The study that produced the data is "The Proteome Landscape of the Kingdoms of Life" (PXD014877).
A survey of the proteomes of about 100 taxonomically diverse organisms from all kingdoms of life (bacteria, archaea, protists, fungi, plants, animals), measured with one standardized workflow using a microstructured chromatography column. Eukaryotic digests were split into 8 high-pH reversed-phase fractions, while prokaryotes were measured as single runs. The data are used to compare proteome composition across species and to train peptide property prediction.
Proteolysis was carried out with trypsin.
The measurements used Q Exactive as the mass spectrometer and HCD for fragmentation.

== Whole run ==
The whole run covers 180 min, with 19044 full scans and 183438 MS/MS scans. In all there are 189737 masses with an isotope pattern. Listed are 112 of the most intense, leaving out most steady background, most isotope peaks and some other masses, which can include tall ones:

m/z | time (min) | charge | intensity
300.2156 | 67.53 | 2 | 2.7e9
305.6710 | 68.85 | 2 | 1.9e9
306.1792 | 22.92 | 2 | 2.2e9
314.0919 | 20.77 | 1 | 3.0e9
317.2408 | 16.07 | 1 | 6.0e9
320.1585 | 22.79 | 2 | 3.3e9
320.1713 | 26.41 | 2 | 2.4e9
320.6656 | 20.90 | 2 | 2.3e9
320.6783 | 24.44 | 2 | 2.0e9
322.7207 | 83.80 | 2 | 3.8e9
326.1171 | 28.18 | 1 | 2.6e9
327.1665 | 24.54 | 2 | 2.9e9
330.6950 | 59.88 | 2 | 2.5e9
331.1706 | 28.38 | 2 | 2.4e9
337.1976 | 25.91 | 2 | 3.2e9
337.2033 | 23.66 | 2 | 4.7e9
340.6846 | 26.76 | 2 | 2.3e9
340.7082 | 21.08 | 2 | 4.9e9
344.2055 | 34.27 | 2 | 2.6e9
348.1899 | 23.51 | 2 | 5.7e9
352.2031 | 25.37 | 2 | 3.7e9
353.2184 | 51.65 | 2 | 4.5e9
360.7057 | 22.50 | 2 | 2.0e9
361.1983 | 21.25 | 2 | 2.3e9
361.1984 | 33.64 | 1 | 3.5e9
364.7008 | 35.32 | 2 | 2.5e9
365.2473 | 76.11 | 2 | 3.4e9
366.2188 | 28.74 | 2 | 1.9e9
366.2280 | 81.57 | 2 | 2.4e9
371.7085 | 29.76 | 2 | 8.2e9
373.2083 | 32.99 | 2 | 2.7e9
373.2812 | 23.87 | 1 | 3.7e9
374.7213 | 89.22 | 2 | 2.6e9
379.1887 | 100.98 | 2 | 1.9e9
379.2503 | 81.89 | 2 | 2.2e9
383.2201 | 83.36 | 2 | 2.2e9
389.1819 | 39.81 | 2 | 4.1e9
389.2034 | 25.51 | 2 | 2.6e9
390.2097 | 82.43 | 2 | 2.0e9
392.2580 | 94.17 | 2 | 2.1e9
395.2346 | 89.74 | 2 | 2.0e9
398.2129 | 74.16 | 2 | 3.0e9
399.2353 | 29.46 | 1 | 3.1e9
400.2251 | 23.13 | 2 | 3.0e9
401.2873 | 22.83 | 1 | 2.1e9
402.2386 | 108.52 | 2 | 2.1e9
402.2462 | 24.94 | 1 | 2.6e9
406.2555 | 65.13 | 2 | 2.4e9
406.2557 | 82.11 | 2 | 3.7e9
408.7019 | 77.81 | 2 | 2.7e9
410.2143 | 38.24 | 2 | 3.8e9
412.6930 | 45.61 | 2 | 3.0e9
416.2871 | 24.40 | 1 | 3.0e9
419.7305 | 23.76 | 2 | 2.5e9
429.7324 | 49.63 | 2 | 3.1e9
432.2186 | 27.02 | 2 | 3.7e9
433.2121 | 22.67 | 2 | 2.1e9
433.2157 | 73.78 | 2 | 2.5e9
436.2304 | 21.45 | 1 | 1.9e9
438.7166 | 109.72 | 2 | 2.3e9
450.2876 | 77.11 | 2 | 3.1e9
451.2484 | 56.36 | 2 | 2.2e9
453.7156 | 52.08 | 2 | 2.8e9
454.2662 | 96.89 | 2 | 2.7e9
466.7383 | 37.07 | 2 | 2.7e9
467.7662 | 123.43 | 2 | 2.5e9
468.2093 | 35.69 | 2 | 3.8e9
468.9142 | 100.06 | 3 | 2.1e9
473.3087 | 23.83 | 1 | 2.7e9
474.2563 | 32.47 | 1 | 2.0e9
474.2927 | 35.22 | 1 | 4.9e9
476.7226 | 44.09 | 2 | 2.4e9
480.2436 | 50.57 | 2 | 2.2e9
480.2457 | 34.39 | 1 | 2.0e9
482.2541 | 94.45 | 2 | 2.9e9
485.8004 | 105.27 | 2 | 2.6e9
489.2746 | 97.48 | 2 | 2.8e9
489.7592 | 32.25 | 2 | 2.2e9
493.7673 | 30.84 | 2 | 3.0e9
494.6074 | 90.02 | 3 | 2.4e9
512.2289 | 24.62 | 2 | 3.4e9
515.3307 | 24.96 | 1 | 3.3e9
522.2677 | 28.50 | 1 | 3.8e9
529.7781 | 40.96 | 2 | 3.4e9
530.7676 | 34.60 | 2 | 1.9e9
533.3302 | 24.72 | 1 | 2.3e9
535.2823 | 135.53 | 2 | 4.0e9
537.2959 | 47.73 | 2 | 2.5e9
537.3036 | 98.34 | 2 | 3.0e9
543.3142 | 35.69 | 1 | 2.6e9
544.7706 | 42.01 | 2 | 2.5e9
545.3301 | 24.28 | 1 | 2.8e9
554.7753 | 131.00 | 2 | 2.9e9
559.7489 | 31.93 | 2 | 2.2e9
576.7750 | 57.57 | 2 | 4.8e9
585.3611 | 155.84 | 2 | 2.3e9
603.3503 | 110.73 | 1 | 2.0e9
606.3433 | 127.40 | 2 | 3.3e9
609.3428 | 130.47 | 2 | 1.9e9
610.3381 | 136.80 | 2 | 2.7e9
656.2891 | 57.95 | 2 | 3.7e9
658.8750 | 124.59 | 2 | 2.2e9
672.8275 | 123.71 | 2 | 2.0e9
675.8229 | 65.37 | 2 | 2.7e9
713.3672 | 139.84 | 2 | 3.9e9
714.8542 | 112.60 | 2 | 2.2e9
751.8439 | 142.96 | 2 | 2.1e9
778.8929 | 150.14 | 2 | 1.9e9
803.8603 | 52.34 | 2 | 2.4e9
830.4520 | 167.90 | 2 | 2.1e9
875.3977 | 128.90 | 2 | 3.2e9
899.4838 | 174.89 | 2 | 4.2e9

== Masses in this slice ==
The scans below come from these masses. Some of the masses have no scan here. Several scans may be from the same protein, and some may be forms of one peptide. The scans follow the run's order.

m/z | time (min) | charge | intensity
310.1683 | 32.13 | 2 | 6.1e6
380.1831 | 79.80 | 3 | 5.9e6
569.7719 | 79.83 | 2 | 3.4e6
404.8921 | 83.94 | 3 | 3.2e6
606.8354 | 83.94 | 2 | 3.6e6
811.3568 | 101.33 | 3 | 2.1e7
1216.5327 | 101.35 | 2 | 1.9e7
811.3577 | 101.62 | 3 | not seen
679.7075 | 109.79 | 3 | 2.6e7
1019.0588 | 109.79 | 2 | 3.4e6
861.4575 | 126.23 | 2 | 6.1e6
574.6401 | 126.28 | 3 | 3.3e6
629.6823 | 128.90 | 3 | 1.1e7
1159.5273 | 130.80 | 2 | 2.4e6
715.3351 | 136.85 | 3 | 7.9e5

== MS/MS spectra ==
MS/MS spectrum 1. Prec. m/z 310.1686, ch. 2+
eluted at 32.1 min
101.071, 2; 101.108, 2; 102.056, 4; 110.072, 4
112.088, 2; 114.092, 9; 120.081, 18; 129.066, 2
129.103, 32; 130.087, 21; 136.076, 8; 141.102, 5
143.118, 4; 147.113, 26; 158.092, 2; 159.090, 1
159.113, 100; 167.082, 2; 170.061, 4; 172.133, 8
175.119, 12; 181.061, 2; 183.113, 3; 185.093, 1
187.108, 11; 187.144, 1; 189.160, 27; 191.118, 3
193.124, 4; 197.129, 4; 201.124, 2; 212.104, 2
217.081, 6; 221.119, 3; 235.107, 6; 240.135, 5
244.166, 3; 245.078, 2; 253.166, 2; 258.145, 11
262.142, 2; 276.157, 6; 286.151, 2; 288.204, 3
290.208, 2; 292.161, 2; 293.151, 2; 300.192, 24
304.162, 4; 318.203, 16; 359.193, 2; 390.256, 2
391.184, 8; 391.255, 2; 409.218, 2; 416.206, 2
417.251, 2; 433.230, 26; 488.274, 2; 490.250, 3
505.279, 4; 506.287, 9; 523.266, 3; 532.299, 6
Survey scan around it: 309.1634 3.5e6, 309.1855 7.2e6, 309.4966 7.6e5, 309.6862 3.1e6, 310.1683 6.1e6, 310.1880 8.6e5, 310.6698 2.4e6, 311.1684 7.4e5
Peptide call: unknown

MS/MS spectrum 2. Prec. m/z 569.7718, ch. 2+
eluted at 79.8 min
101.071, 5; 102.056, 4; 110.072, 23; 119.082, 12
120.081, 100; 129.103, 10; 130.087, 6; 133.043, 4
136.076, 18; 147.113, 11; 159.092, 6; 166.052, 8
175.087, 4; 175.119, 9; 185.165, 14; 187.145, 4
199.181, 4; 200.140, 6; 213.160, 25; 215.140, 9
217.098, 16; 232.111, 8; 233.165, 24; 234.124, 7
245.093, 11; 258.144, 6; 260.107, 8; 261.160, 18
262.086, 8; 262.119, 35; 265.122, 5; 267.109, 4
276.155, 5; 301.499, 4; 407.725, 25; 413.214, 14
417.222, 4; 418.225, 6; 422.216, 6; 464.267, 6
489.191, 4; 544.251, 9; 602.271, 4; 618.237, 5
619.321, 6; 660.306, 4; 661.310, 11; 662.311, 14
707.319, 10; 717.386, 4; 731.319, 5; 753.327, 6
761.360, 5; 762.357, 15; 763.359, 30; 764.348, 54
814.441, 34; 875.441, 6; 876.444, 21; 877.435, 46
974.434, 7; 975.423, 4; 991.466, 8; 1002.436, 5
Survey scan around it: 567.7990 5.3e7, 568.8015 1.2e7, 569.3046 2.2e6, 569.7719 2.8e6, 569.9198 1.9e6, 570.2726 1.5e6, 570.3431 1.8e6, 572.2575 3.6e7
Peptide call: FNLGYMHEK (99%)
Source protein: Protein sel-1 homolog 1 (SEL1L, A0A8V0XTH6)
Identified fragments:
- imm. E, 102.056
- imm. H, 110.072
- imm. F, 120.081
- y1-18, 129.103
- y1-17, 130.087
- imm. Y, 136.076
- y1, 147.113
- a2, 234.124
- b2-17, 245.093
- y2-18, 258.144
- b2, 262.119
- int(HE), 267.109
- y2, 276.155
- y3, 413.214
- int(GYMH), 489.191
- y4, 544.251
- y5, 707.319
- y8, 991.466

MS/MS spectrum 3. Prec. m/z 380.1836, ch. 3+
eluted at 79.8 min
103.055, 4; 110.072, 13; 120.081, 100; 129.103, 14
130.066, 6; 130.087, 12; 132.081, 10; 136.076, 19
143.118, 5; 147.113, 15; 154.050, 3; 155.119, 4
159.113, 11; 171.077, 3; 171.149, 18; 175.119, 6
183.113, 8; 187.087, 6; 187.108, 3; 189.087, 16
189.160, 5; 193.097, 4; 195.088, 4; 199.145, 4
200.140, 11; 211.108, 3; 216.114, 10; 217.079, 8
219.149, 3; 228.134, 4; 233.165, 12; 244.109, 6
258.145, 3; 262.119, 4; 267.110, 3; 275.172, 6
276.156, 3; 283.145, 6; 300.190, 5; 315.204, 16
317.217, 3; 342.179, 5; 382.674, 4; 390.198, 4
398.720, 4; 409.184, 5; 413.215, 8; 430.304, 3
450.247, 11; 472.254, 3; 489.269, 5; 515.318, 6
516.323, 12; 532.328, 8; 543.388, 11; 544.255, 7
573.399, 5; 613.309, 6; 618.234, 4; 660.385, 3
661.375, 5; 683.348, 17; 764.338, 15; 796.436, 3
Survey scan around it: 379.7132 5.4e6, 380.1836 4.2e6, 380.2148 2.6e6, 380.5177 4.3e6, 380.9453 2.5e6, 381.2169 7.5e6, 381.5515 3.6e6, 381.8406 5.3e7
The same neutral mass as scan 2, in a different charge state and at about the same time. Shared peaks include that scan's b2, y1, y2, y3 and y4.
Peptide call: FNLGYMHEK (99%)
Source protein: Protein sel-1 homolog 1 (SEL1L, A0A8V0XTH6)
Identified fragments:
- imm. H, 110.072
- imm. F, 120.081
- y1-18, 129.103
- y2-17^2, 130.066
- y1-17, 130.087
- imm. Y, 136.076
- y1, 147.113
- b2-18, 244.109
- y2-18, 258.145
- b2, 262.119
- y2, 276.156
- y6^2, 382.674
- y3, 413.215
- y4, 544.255
- y6, 764.338

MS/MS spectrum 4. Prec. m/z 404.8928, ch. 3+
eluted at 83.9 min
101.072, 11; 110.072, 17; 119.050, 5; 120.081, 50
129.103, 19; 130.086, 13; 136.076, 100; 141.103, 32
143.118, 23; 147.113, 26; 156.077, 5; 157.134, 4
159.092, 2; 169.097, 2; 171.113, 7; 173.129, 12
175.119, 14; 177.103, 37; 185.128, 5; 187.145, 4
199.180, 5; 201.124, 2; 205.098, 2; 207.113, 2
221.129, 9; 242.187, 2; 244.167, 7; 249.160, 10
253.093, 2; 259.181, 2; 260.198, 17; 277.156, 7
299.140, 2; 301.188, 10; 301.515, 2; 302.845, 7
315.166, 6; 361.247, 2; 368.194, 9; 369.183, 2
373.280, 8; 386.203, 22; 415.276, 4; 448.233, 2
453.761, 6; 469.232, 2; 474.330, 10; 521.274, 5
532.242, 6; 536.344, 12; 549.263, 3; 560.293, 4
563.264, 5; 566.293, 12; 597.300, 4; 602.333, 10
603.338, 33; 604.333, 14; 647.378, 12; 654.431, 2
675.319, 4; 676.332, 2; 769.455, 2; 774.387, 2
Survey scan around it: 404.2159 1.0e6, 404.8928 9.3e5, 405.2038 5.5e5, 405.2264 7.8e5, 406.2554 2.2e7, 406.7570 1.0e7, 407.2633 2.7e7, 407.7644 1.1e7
Peptide call: K(cam)EAYQYLLK (40%) / (cam)-KEAYQYLLK (30%)
Same sequence; the site is what is uncertain.
Source protein: Protein sel-1 homolog 1 (SEL1L, A0A8V0XTH6), if the peptide is right
Identified fragments for the first candidate:
- imm. Q, 101.072
- y1-18, 129.103
- y1-17, 130.086
- imm. Y, 136.076
- y1, 147.113
- y3^2, 187.145
- y2-18, 242.187
- y2, 260.198
- b2, 315.166
- b3-18, 368.194
- b3-17, 369.183
- y3, 373.280
- b3, 386.203
- a4, 521.274
- b4-17, 532.242
- y4, 536.344
- b4, 549.263
- y5-17, 647.378

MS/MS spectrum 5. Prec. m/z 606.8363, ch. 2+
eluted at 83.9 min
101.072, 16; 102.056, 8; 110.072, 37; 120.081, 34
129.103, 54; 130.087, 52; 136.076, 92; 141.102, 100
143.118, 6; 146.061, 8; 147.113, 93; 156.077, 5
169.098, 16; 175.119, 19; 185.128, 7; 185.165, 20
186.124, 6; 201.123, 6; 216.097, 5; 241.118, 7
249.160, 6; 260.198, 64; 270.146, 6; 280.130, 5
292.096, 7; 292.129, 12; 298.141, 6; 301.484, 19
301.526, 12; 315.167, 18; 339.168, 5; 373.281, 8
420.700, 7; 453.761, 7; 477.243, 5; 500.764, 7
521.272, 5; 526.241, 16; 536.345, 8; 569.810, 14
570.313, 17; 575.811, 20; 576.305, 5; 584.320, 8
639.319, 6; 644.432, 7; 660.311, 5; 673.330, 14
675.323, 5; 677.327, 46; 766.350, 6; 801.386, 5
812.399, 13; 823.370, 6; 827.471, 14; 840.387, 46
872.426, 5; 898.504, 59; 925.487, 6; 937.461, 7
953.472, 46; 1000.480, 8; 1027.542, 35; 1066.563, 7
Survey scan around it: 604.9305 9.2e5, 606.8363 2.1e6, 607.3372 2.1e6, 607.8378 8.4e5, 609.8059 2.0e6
Peptide call: K(cam)EAYQYLLK (90%)
Source protein: Protein sel-1 homolog 1 (SEL1L, A0A8V0XTH6)
Identified fragments:
- imm. Q, 101.072
- imm. E, 102.056
- y1-18, 129.103
- y1-17, 130.087
- imm. Y, 136.076
- y1, 147.113
- y2, 260.198
- int(YQ), 292.129
- b2-17, 298.141
- b2, 315.167
- b5^2, 339.168
- y3, 373.281
- b6^2, 420.700
- b7^2, 477.243
- y4, 536.345
- b5, 677.327
- a6, 812.399
- b6-17, 823.370
- y6, 827.471
- b6, 840.387
- y7, 898.504
- b7, 953.472
- y8, 1027.542
- b8, 1066.563

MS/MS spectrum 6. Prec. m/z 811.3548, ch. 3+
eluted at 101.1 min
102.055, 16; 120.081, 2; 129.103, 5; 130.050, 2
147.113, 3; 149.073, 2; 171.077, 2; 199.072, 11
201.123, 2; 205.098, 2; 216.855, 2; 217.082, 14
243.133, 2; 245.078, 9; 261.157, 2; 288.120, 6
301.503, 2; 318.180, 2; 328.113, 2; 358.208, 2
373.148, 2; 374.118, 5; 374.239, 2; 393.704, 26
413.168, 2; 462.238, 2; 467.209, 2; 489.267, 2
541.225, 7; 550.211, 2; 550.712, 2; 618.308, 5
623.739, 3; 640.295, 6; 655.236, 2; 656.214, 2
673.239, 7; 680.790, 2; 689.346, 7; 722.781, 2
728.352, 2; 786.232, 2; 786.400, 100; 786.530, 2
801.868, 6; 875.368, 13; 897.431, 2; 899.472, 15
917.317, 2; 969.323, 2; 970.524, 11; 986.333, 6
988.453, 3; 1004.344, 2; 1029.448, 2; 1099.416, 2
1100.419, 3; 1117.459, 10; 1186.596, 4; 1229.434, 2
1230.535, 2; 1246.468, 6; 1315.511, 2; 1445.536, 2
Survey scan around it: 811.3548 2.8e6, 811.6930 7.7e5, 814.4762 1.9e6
Peptide call: DEEGNQDESLESEALPAEDQVK (99%)
Source protein: Protein sel-1 homolog 1 (SEL1L, A0A8V0XTH6)
Identified fragments:
- imm. E, 102.055
- y1-18, 129.103
- y1, 147.113
- int(SL), 201.123
- a2, 217.082
- int(LE), 243.133
- b2, 245.078
- int(SEA), 288.120
- b3, 374.118
- y3, 374.239
- y7^2, 393.704
- int(PAED), 413.168
- y4, 489.267
- int(PAEDQ), 541.225
- y5, 618.308
- int(PAEDQV), 640.295
- b6-18, 655.236
- b6-17, 656.214
- b6, 673.239
- y6, 689.346
- y7, 786.400
- y8, 899.472
- b8, 917.317
- y9, 970.524
- b9-18, 986.333
- b9, 1004.344
- b10-18, 1099.416
- y11, 1186.596
- b11-17, 1229.434
- b11, 1246.468
- b13-17, 1445.536

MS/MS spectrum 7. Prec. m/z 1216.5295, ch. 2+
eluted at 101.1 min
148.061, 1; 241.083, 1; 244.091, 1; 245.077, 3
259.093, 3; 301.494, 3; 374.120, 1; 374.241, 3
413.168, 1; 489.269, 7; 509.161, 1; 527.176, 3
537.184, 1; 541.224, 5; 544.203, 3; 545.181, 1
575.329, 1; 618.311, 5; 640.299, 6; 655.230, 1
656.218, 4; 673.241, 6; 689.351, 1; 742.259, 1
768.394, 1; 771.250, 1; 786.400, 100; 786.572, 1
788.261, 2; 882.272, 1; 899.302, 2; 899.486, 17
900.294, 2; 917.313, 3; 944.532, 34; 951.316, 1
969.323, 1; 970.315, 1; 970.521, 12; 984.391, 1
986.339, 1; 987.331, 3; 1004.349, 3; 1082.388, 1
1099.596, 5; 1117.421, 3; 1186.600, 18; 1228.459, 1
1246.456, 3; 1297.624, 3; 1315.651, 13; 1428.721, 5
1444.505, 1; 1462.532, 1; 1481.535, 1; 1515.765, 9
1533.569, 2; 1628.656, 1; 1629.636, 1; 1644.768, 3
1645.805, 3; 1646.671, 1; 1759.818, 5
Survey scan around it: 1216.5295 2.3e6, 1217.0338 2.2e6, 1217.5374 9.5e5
Same neutral mass as scan 6, in a different charge state and at about the same time. The peaks in common include scan 6's y3, y4, y5, y6, y7, y8, y9 and y11.
Peptide call: DEEGNQDESLESEALPAEDQVK (99%)
Source protein: Protein sel-1 homolog 1 (SEL1L, A0A8V0XTH6)
Identified fragments:
- int(EE-18), 241.083
- int(QD), 244.091
- b2, 245.077
- int(EE), 259.093
- b3, 374.120
- y3, 374.241
- int(PAED), 413.168
- y4, 489.269
- b5-18, 527.176
- int(PAEDQ), 541.224
- b5, 545.181
- y5, 618.311
- b6-18, 655.230
- b6-17, 656.218
- b6, 673.241
- y6, 689.351
- y7-18, 768.394
- b7-17, 771.250
- y7, 786.400
- b7, 788.261
- b8-18, 899.302
- y8, 899.486
- b8-17, 900.294
- b8, 917.313
- y9, 970.521
- b9-18, 986.339
- b9-17, 987.331
- b9, 1004.349
- b10, 1117.421
- y11, 1186.600
- b11-18, 1228.459
- b11, 1246.456
- y12-18, 1297.624
- y12, 1315.651
- y13, 1428.721
- b13, 1462.532
- y14, 1515.765
- b14, 1533.569
- b15-18, 1628.656
- b15-17, 1629.636
- y15, 1644.768
- b15, 1646.671
- y16, 1759.818

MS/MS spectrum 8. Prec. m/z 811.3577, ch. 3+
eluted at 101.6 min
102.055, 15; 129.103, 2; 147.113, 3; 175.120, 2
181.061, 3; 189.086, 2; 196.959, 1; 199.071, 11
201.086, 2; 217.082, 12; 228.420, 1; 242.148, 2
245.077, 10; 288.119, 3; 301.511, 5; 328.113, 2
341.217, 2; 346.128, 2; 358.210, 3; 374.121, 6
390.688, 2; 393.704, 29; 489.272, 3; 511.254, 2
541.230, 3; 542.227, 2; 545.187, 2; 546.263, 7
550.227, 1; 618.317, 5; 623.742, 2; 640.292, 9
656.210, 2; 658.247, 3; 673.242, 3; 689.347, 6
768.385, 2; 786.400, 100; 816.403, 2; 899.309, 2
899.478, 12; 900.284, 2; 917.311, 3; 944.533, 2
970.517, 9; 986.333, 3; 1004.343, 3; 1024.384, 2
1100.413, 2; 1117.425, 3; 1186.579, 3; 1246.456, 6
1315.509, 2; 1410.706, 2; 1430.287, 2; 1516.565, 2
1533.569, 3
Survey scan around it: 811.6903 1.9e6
Same neutral mass as scan 7, in a different charge state. Recurring here: scan 7's b14, y4, y5, y6, y7, y8, y9 and y11.
Peptide call: DEEGNQDESLESEALPAEDQVK (99%)
Source protein: Protein sel-1 homolog 1 (SEL1L, A0A8V0XTH6)
Identified fragments:
- imm. E, 102.055
- y1-18, 129.103
- y1, 147.113
- int(EA), 201.086
- a2, 217.082
- b2, 245.077
- int(SEA), 288.119
- a3, 346.128
- b3, 374.121
- y7^2, 393.704
- y4, 489.272
- b5, 545.187
- y5, 618.317
- int(PAEDQV), 640.292
- b6-17, 656.210
- b6, 673.242
- y6, 689.347
- y7-18, 768.385
- y7, 786.400
- b8-18, 899.309
- y8, 899.478
- b8-17, 900.284
- b8, 917.311
- y9, 970.517
- b9-18, 986.333
- b9, 1004.343
- b10-17, 1100.413
- b10, 1117.425
- y11, 1186.579
- b11, 1246.456
- b12-18, 1315.509
- y13-18, 1410.706
- b14-17, 1516.565
- b14, 1533.569

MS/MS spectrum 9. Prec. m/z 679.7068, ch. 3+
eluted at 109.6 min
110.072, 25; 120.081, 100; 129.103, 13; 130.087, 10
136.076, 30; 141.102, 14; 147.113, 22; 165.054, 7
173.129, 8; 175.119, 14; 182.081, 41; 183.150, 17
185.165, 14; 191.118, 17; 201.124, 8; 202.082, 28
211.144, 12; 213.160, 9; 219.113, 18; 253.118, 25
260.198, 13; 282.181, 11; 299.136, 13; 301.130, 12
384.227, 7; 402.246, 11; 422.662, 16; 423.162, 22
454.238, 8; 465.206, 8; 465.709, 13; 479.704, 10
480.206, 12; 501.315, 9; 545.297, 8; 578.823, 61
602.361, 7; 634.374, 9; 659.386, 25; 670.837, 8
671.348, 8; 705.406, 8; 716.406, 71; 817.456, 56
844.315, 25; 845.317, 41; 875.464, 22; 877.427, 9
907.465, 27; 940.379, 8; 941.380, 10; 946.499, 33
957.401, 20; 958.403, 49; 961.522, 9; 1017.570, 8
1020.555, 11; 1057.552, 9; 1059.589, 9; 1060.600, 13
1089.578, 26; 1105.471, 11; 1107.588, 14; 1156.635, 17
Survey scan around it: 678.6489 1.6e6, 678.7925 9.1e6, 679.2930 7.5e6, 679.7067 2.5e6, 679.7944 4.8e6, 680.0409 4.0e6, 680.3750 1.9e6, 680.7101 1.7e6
Peptide call: LVANHVASDISLTGGTVVQR (99%)
Source protein: Protein sel-1 homolog 1 (SEL1L, A0A8V0XTH6)
Identified fragments:
- imm. H, 110.072
- y1, 175.119
- a2, 185.165
- b2, 213.160
- y3, 402.246
- b9^2, 454.238
- y4, 501.315
- y5, 602.361
- b6, 634.374
- y6, 659.386
- b7, 705.406
- y7, 716.406
- y8, 817.456
- b9, 907.465
- y10, 1017.570
- b10, 1020.555
- b11-18, 1089.578
- b11, 1107.588

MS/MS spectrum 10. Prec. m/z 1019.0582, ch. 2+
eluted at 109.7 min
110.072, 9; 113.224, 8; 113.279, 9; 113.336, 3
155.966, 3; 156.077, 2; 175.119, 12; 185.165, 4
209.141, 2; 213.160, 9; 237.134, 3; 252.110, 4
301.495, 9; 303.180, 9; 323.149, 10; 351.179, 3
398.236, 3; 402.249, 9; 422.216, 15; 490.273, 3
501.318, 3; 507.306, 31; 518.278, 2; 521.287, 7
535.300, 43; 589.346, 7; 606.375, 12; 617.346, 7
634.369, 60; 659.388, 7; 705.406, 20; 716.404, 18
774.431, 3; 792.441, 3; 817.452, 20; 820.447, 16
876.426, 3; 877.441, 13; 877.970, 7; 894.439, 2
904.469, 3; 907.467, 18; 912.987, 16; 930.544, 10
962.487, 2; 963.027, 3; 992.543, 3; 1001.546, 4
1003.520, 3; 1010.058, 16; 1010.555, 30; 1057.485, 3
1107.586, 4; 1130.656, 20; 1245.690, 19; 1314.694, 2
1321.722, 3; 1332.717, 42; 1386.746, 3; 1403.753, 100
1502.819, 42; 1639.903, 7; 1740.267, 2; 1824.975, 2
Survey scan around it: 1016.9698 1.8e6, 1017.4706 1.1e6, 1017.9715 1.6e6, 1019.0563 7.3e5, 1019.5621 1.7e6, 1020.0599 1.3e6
The same neutral mass as scan 9, in a different charge state and at about the same time. Shared peaks include scan 9's b9, b11, y1, y3, y4, y6, y7 and y8.
Peptide call: LVANHVASDISLTGGTVVQR (99%)
Source protein: Protein sel-1 homolog 1 (SEL1L, A0A8V0XTH6)
Identified fragments:
- imm. H, 110.072
- y1, 175.119
- a2, 185.165
- int(HV-28), 209.141
- b2, 213.160
- int(HV), 237.134
- int(NH), 252.110
- y2, 303.180
- int(ANH), 323.149
- int(NHV), 351.179
- b4, 398.236
- y3, 402.249
- int(VANH), 422.216
- y4, 501.318
- a5, 507.306
- b5-17, 518.278
- b5, 535.300
- a6, 606.375
- b6-17, 617.346
- b6, 634.369
- y6, 659.388
- b7, 705.406
- y7, 716.404
- b8-18, 774.431
- b8, 792.441
- y8, 817.452
- y16^2, 820.447
- y18-17^2, 904.469
- b9, 907.467
- y18^2, 912.987
- y9, 930.544
- b10-17, 1003.520
- prec-18^2, 1010.058
- prec-17^2, 1010.555
- b11, 1107.586
- y11, 1130.656
- y12, 1245.690
- y13-18, 1314.694
- b13, 1321.722
- y13, 1332.717
- y14-17, 1386.746
- y14, 1403.753
- y15, 1502.819
- y16, 1639.903
- y18, 1824.975

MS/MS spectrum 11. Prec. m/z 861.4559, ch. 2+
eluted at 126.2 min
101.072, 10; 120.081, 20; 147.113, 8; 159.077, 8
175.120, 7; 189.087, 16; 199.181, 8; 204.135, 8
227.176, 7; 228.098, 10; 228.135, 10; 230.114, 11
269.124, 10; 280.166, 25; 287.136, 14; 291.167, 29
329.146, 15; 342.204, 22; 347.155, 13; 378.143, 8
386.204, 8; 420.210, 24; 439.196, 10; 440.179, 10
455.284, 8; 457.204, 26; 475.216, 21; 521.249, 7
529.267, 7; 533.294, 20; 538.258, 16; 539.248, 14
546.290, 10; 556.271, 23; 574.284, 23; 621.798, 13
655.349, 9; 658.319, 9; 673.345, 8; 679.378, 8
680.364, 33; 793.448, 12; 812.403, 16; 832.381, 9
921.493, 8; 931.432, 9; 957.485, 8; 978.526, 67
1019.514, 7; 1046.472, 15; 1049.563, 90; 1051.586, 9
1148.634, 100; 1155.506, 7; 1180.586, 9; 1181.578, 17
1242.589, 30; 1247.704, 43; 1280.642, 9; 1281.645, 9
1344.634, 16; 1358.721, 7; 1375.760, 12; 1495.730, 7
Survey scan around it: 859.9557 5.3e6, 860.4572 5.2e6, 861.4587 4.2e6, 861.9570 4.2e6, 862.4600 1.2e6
Peptide call: STGTQVVAGQIFLESGK (99%)
Source protein: Protein sel-1 homolog 1 (SEL1L, A0A8V0XTH6)
Identified fragments:
- imm. Q, 101.072
- imm. F, 120.081
- y1, 147.113
- int(TG), 159.077
- b2, 189.087
- y2, 204.135
- b3-18, 228.098
- int(QV), 228.135
- int(TQ), 230.114
- int(GTQ-18), 269.124
- int(GTQ), 287.136
- y3, 291.167
- b4-18, 329.146
- b4, 347.155
- int(GTQV), 386.204
- y4, 420.210
- b5-18, 457.204
- b5, 475.216
- y5, 533.294
- a6, 546.290
- b6-18, 556.271
- b6, 574.284
- b7-18, 655.349
- y13-18^2, 679.378
- y6, 680.364
- y7, 793.448
- y9, 978.526
- y10, 1049.563
- y11, 1148.634
- y12, 1247.704
- y13, 1375.760

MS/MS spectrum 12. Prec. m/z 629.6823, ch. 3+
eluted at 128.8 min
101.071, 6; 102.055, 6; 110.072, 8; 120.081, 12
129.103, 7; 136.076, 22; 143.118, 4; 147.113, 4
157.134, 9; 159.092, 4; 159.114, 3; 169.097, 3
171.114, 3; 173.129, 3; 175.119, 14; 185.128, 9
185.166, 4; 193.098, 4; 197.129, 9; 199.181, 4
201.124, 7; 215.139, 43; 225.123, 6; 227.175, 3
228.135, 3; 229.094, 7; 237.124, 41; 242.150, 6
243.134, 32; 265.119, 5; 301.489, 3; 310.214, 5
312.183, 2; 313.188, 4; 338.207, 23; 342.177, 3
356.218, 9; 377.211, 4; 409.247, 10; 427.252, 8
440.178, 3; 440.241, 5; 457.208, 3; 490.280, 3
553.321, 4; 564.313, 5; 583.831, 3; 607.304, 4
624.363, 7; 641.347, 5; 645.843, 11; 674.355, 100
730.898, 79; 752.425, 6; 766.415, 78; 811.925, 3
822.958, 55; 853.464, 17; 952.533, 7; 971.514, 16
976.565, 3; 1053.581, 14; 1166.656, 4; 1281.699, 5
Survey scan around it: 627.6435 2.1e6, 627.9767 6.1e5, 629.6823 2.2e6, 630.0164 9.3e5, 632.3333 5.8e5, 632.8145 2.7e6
Peptide call: ELLALGYRPGPITETTR (99%)
Source protein: LEM domain-containing protein 2 (LEMD2, A0A8V1AFN1)
Identified fragments:
- a1, 102.055
- imm. Y, 136.076
- int(LG-28), 143.118
- int(LA-28), 157.134
- int(LG), 171.114
- y1, 175.119
- int(LA), 185.128
- int(LL-28), 199.181
- a2, 215.139
- b2-18, 225.123
- int(LL), 227.175
- int(ALG), 242.150
- b2, 243.134
- b3-18, 338.207
- b3, 356.218
- y3, 377.211
- b4-18, 409.247
- b4, 427.252
- int(LGYR), 490.280
- y10^2, 564.313
- y5, 607.304
- y11^2, 645.843
- y12^2, 674.355
- y13^2, 730.898
- y14^2, 766.415
- y15^2, 822.958
- y9, 971.514
- b10-17, 1053.581

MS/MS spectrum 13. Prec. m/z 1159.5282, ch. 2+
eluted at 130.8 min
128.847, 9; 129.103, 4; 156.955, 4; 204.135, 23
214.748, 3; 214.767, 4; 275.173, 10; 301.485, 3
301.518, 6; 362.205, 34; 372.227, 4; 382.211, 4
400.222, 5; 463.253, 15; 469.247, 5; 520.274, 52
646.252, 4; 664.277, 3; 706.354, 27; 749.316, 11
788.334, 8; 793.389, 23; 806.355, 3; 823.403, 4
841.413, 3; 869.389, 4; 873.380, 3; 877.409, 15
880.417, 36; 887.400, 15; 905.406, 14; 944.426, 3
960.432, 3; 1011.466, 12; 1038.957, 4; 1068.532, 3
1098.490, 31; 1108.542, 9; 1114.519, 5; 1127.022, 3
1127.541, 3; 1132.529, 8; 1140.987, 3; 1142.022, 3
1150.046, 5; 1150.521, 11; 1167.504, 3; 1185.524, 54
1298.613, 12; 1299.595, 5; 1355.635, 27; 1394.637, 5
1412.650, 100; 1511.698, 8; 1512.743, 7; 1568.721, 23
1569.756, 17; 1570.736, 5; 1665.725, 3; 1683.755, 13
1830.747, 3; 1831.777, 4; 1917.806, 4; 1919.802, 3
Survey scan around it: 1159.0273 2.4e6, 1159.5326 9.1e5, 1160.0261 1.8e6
Peptide call: AGIGTSM(ox)DGVGGLSSMSSWGTSAGK via the M+1 peak (99%)
Source protein: LEM domain-containing protein 2 (LEMD2, A0A8V1AFN1)
Identified fragments:
- y1-18, 129.103
- y2, 204.135
- y3, 275.173
- y4, 362.205
- a5, 372.227
- b5-18, 382.211
- b5, 400.222
- y5, 463.253
- b6-18, 469.247
- y6, 520.274
- y7, 706.354
- b8, 749.316
- b9-18, 788.334
- y8, 793.389
- b10-64, 841.413
- a10, 877.409
- y9, 880.417
- b10-18, 887.400
- b10, 905.406
- b11-18, 944.426
- y10, 1011.466
- b13-64, 1068.532
- y11, 1098.490
- b13-18, 1114.519
- prec-64^2, 1127.022
- b13, 1132.529
- prec-17^2, 1150.521
- y12-18, 1167.504
- y12, 1185.524
- y13, 1298.613
- y14, 1355.635
- y15-18, 1394.637
- y15, 1412.650
- y16, 1511.698
- y17, 1568.721
- y18, 1683.755

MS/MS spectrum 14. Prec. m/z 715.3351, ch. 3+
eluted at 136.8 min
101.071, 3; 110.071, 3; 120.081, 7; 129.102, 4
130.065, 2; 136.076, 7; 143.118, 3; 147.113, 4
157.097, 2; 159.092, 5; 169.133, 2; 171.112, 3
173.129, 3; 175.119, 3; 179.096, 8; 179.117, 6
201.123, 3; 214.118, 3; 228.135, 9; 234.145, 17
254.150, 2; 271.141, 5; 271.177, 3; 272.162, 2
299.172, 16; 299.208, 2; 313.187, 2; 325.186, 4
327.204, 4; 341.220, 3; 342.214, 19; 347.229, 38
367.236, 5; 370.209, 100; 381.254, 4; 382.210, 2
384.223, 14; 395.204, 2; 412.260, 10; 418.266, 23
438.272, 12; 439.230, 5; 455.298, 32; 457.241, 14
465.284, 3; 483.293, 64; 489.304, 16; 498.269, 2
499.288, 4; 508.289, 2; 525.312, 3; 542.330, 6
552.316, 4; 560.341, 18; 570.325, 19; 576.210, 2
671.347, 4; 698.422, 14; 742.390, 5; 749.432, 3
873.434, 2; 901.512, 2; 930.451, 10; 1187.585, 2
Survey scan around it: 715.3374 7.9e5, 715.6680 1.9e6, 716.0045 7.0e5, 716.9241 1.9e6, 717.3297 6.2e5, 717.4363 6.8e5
Peptide call: AADM(ox)GNPVGQSGLGMAYLYGR (90%)
Source protein: Protein sel-1 homolog 1 (SEL1L, A0A8V0XTH6)
Identified fragments:
- imm. Q, 101.071
- imm. Y, 136.076
- y1, 175.119
- y3, 395.204
- y4, 508.289
- b6, 576.210
- y5, 671.347
- y6, 742.390
- y7, 873.434
- y8, 930.451
- y11, 1187.585

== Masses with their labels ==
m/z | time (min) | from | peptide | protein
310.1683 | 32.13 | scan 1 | not assigned | -
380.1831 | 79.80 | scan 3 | FNLGYMHEK | SEL1L
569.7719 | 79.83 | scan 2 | FNLGYMHEK | SEL1L
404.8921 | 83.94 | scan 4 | K(cam)EAYQYLLK (only a guess) | SEL1L, if the peptide is right
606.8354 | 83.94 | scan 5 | K(cam)EAYQYLLK | SEL1L
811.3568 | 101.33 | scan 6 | DEEGNQDESLESEALPAEDQVK | SEL1L
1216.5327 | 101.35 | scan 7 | DEEGNQDESLESEALPAEDQVK | SEL1L
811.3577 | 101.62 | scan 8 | DEEGNQDESLESEALPAEDQVK | SEL1L
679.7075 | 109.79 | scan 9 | LVANHVASDISLTGGTVVQR | SEL1L
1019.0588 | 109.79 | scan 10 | LVANHVASDISLTGGTVVQR | SEL1L
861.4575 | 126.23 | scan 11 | STGTQVVAGQIFLESGK | SEL1L
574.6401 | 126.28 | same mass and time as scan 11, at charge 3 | STGTQVVAGQIFLESGK | SEL1L
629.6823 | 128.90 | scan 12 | ELLALGYRPGPITETTR | LEMD2
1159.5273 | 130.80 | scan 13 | AGIGTSM(ox)DGVGGLSSMSSWGTSAGK via the M+1 peak | LEMD2
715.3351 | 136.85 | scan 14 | AADM(ox)GNPVGQSGLGMAYLYGR | SEL1L

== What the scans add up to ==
- Scans 2, 3, 5, 6, 7, 8, 9, 10, 11 and 14: 6 peptides of Protein sel-1 homolog 1 (SEL1L, A0A8V0XTH6). These scans cover residues 25-46, 49-65, 202-210, 318-337, 416-436 and 643-651 of its 768 residues. Scan 4 may belong here too.
- Scans 12 and 13: 2 peptides of LEM domain-containing protein 2 (LEMD2, A0A8V1AFN1). These scans cover residues 12-28 and 234-258 of its 715 residues.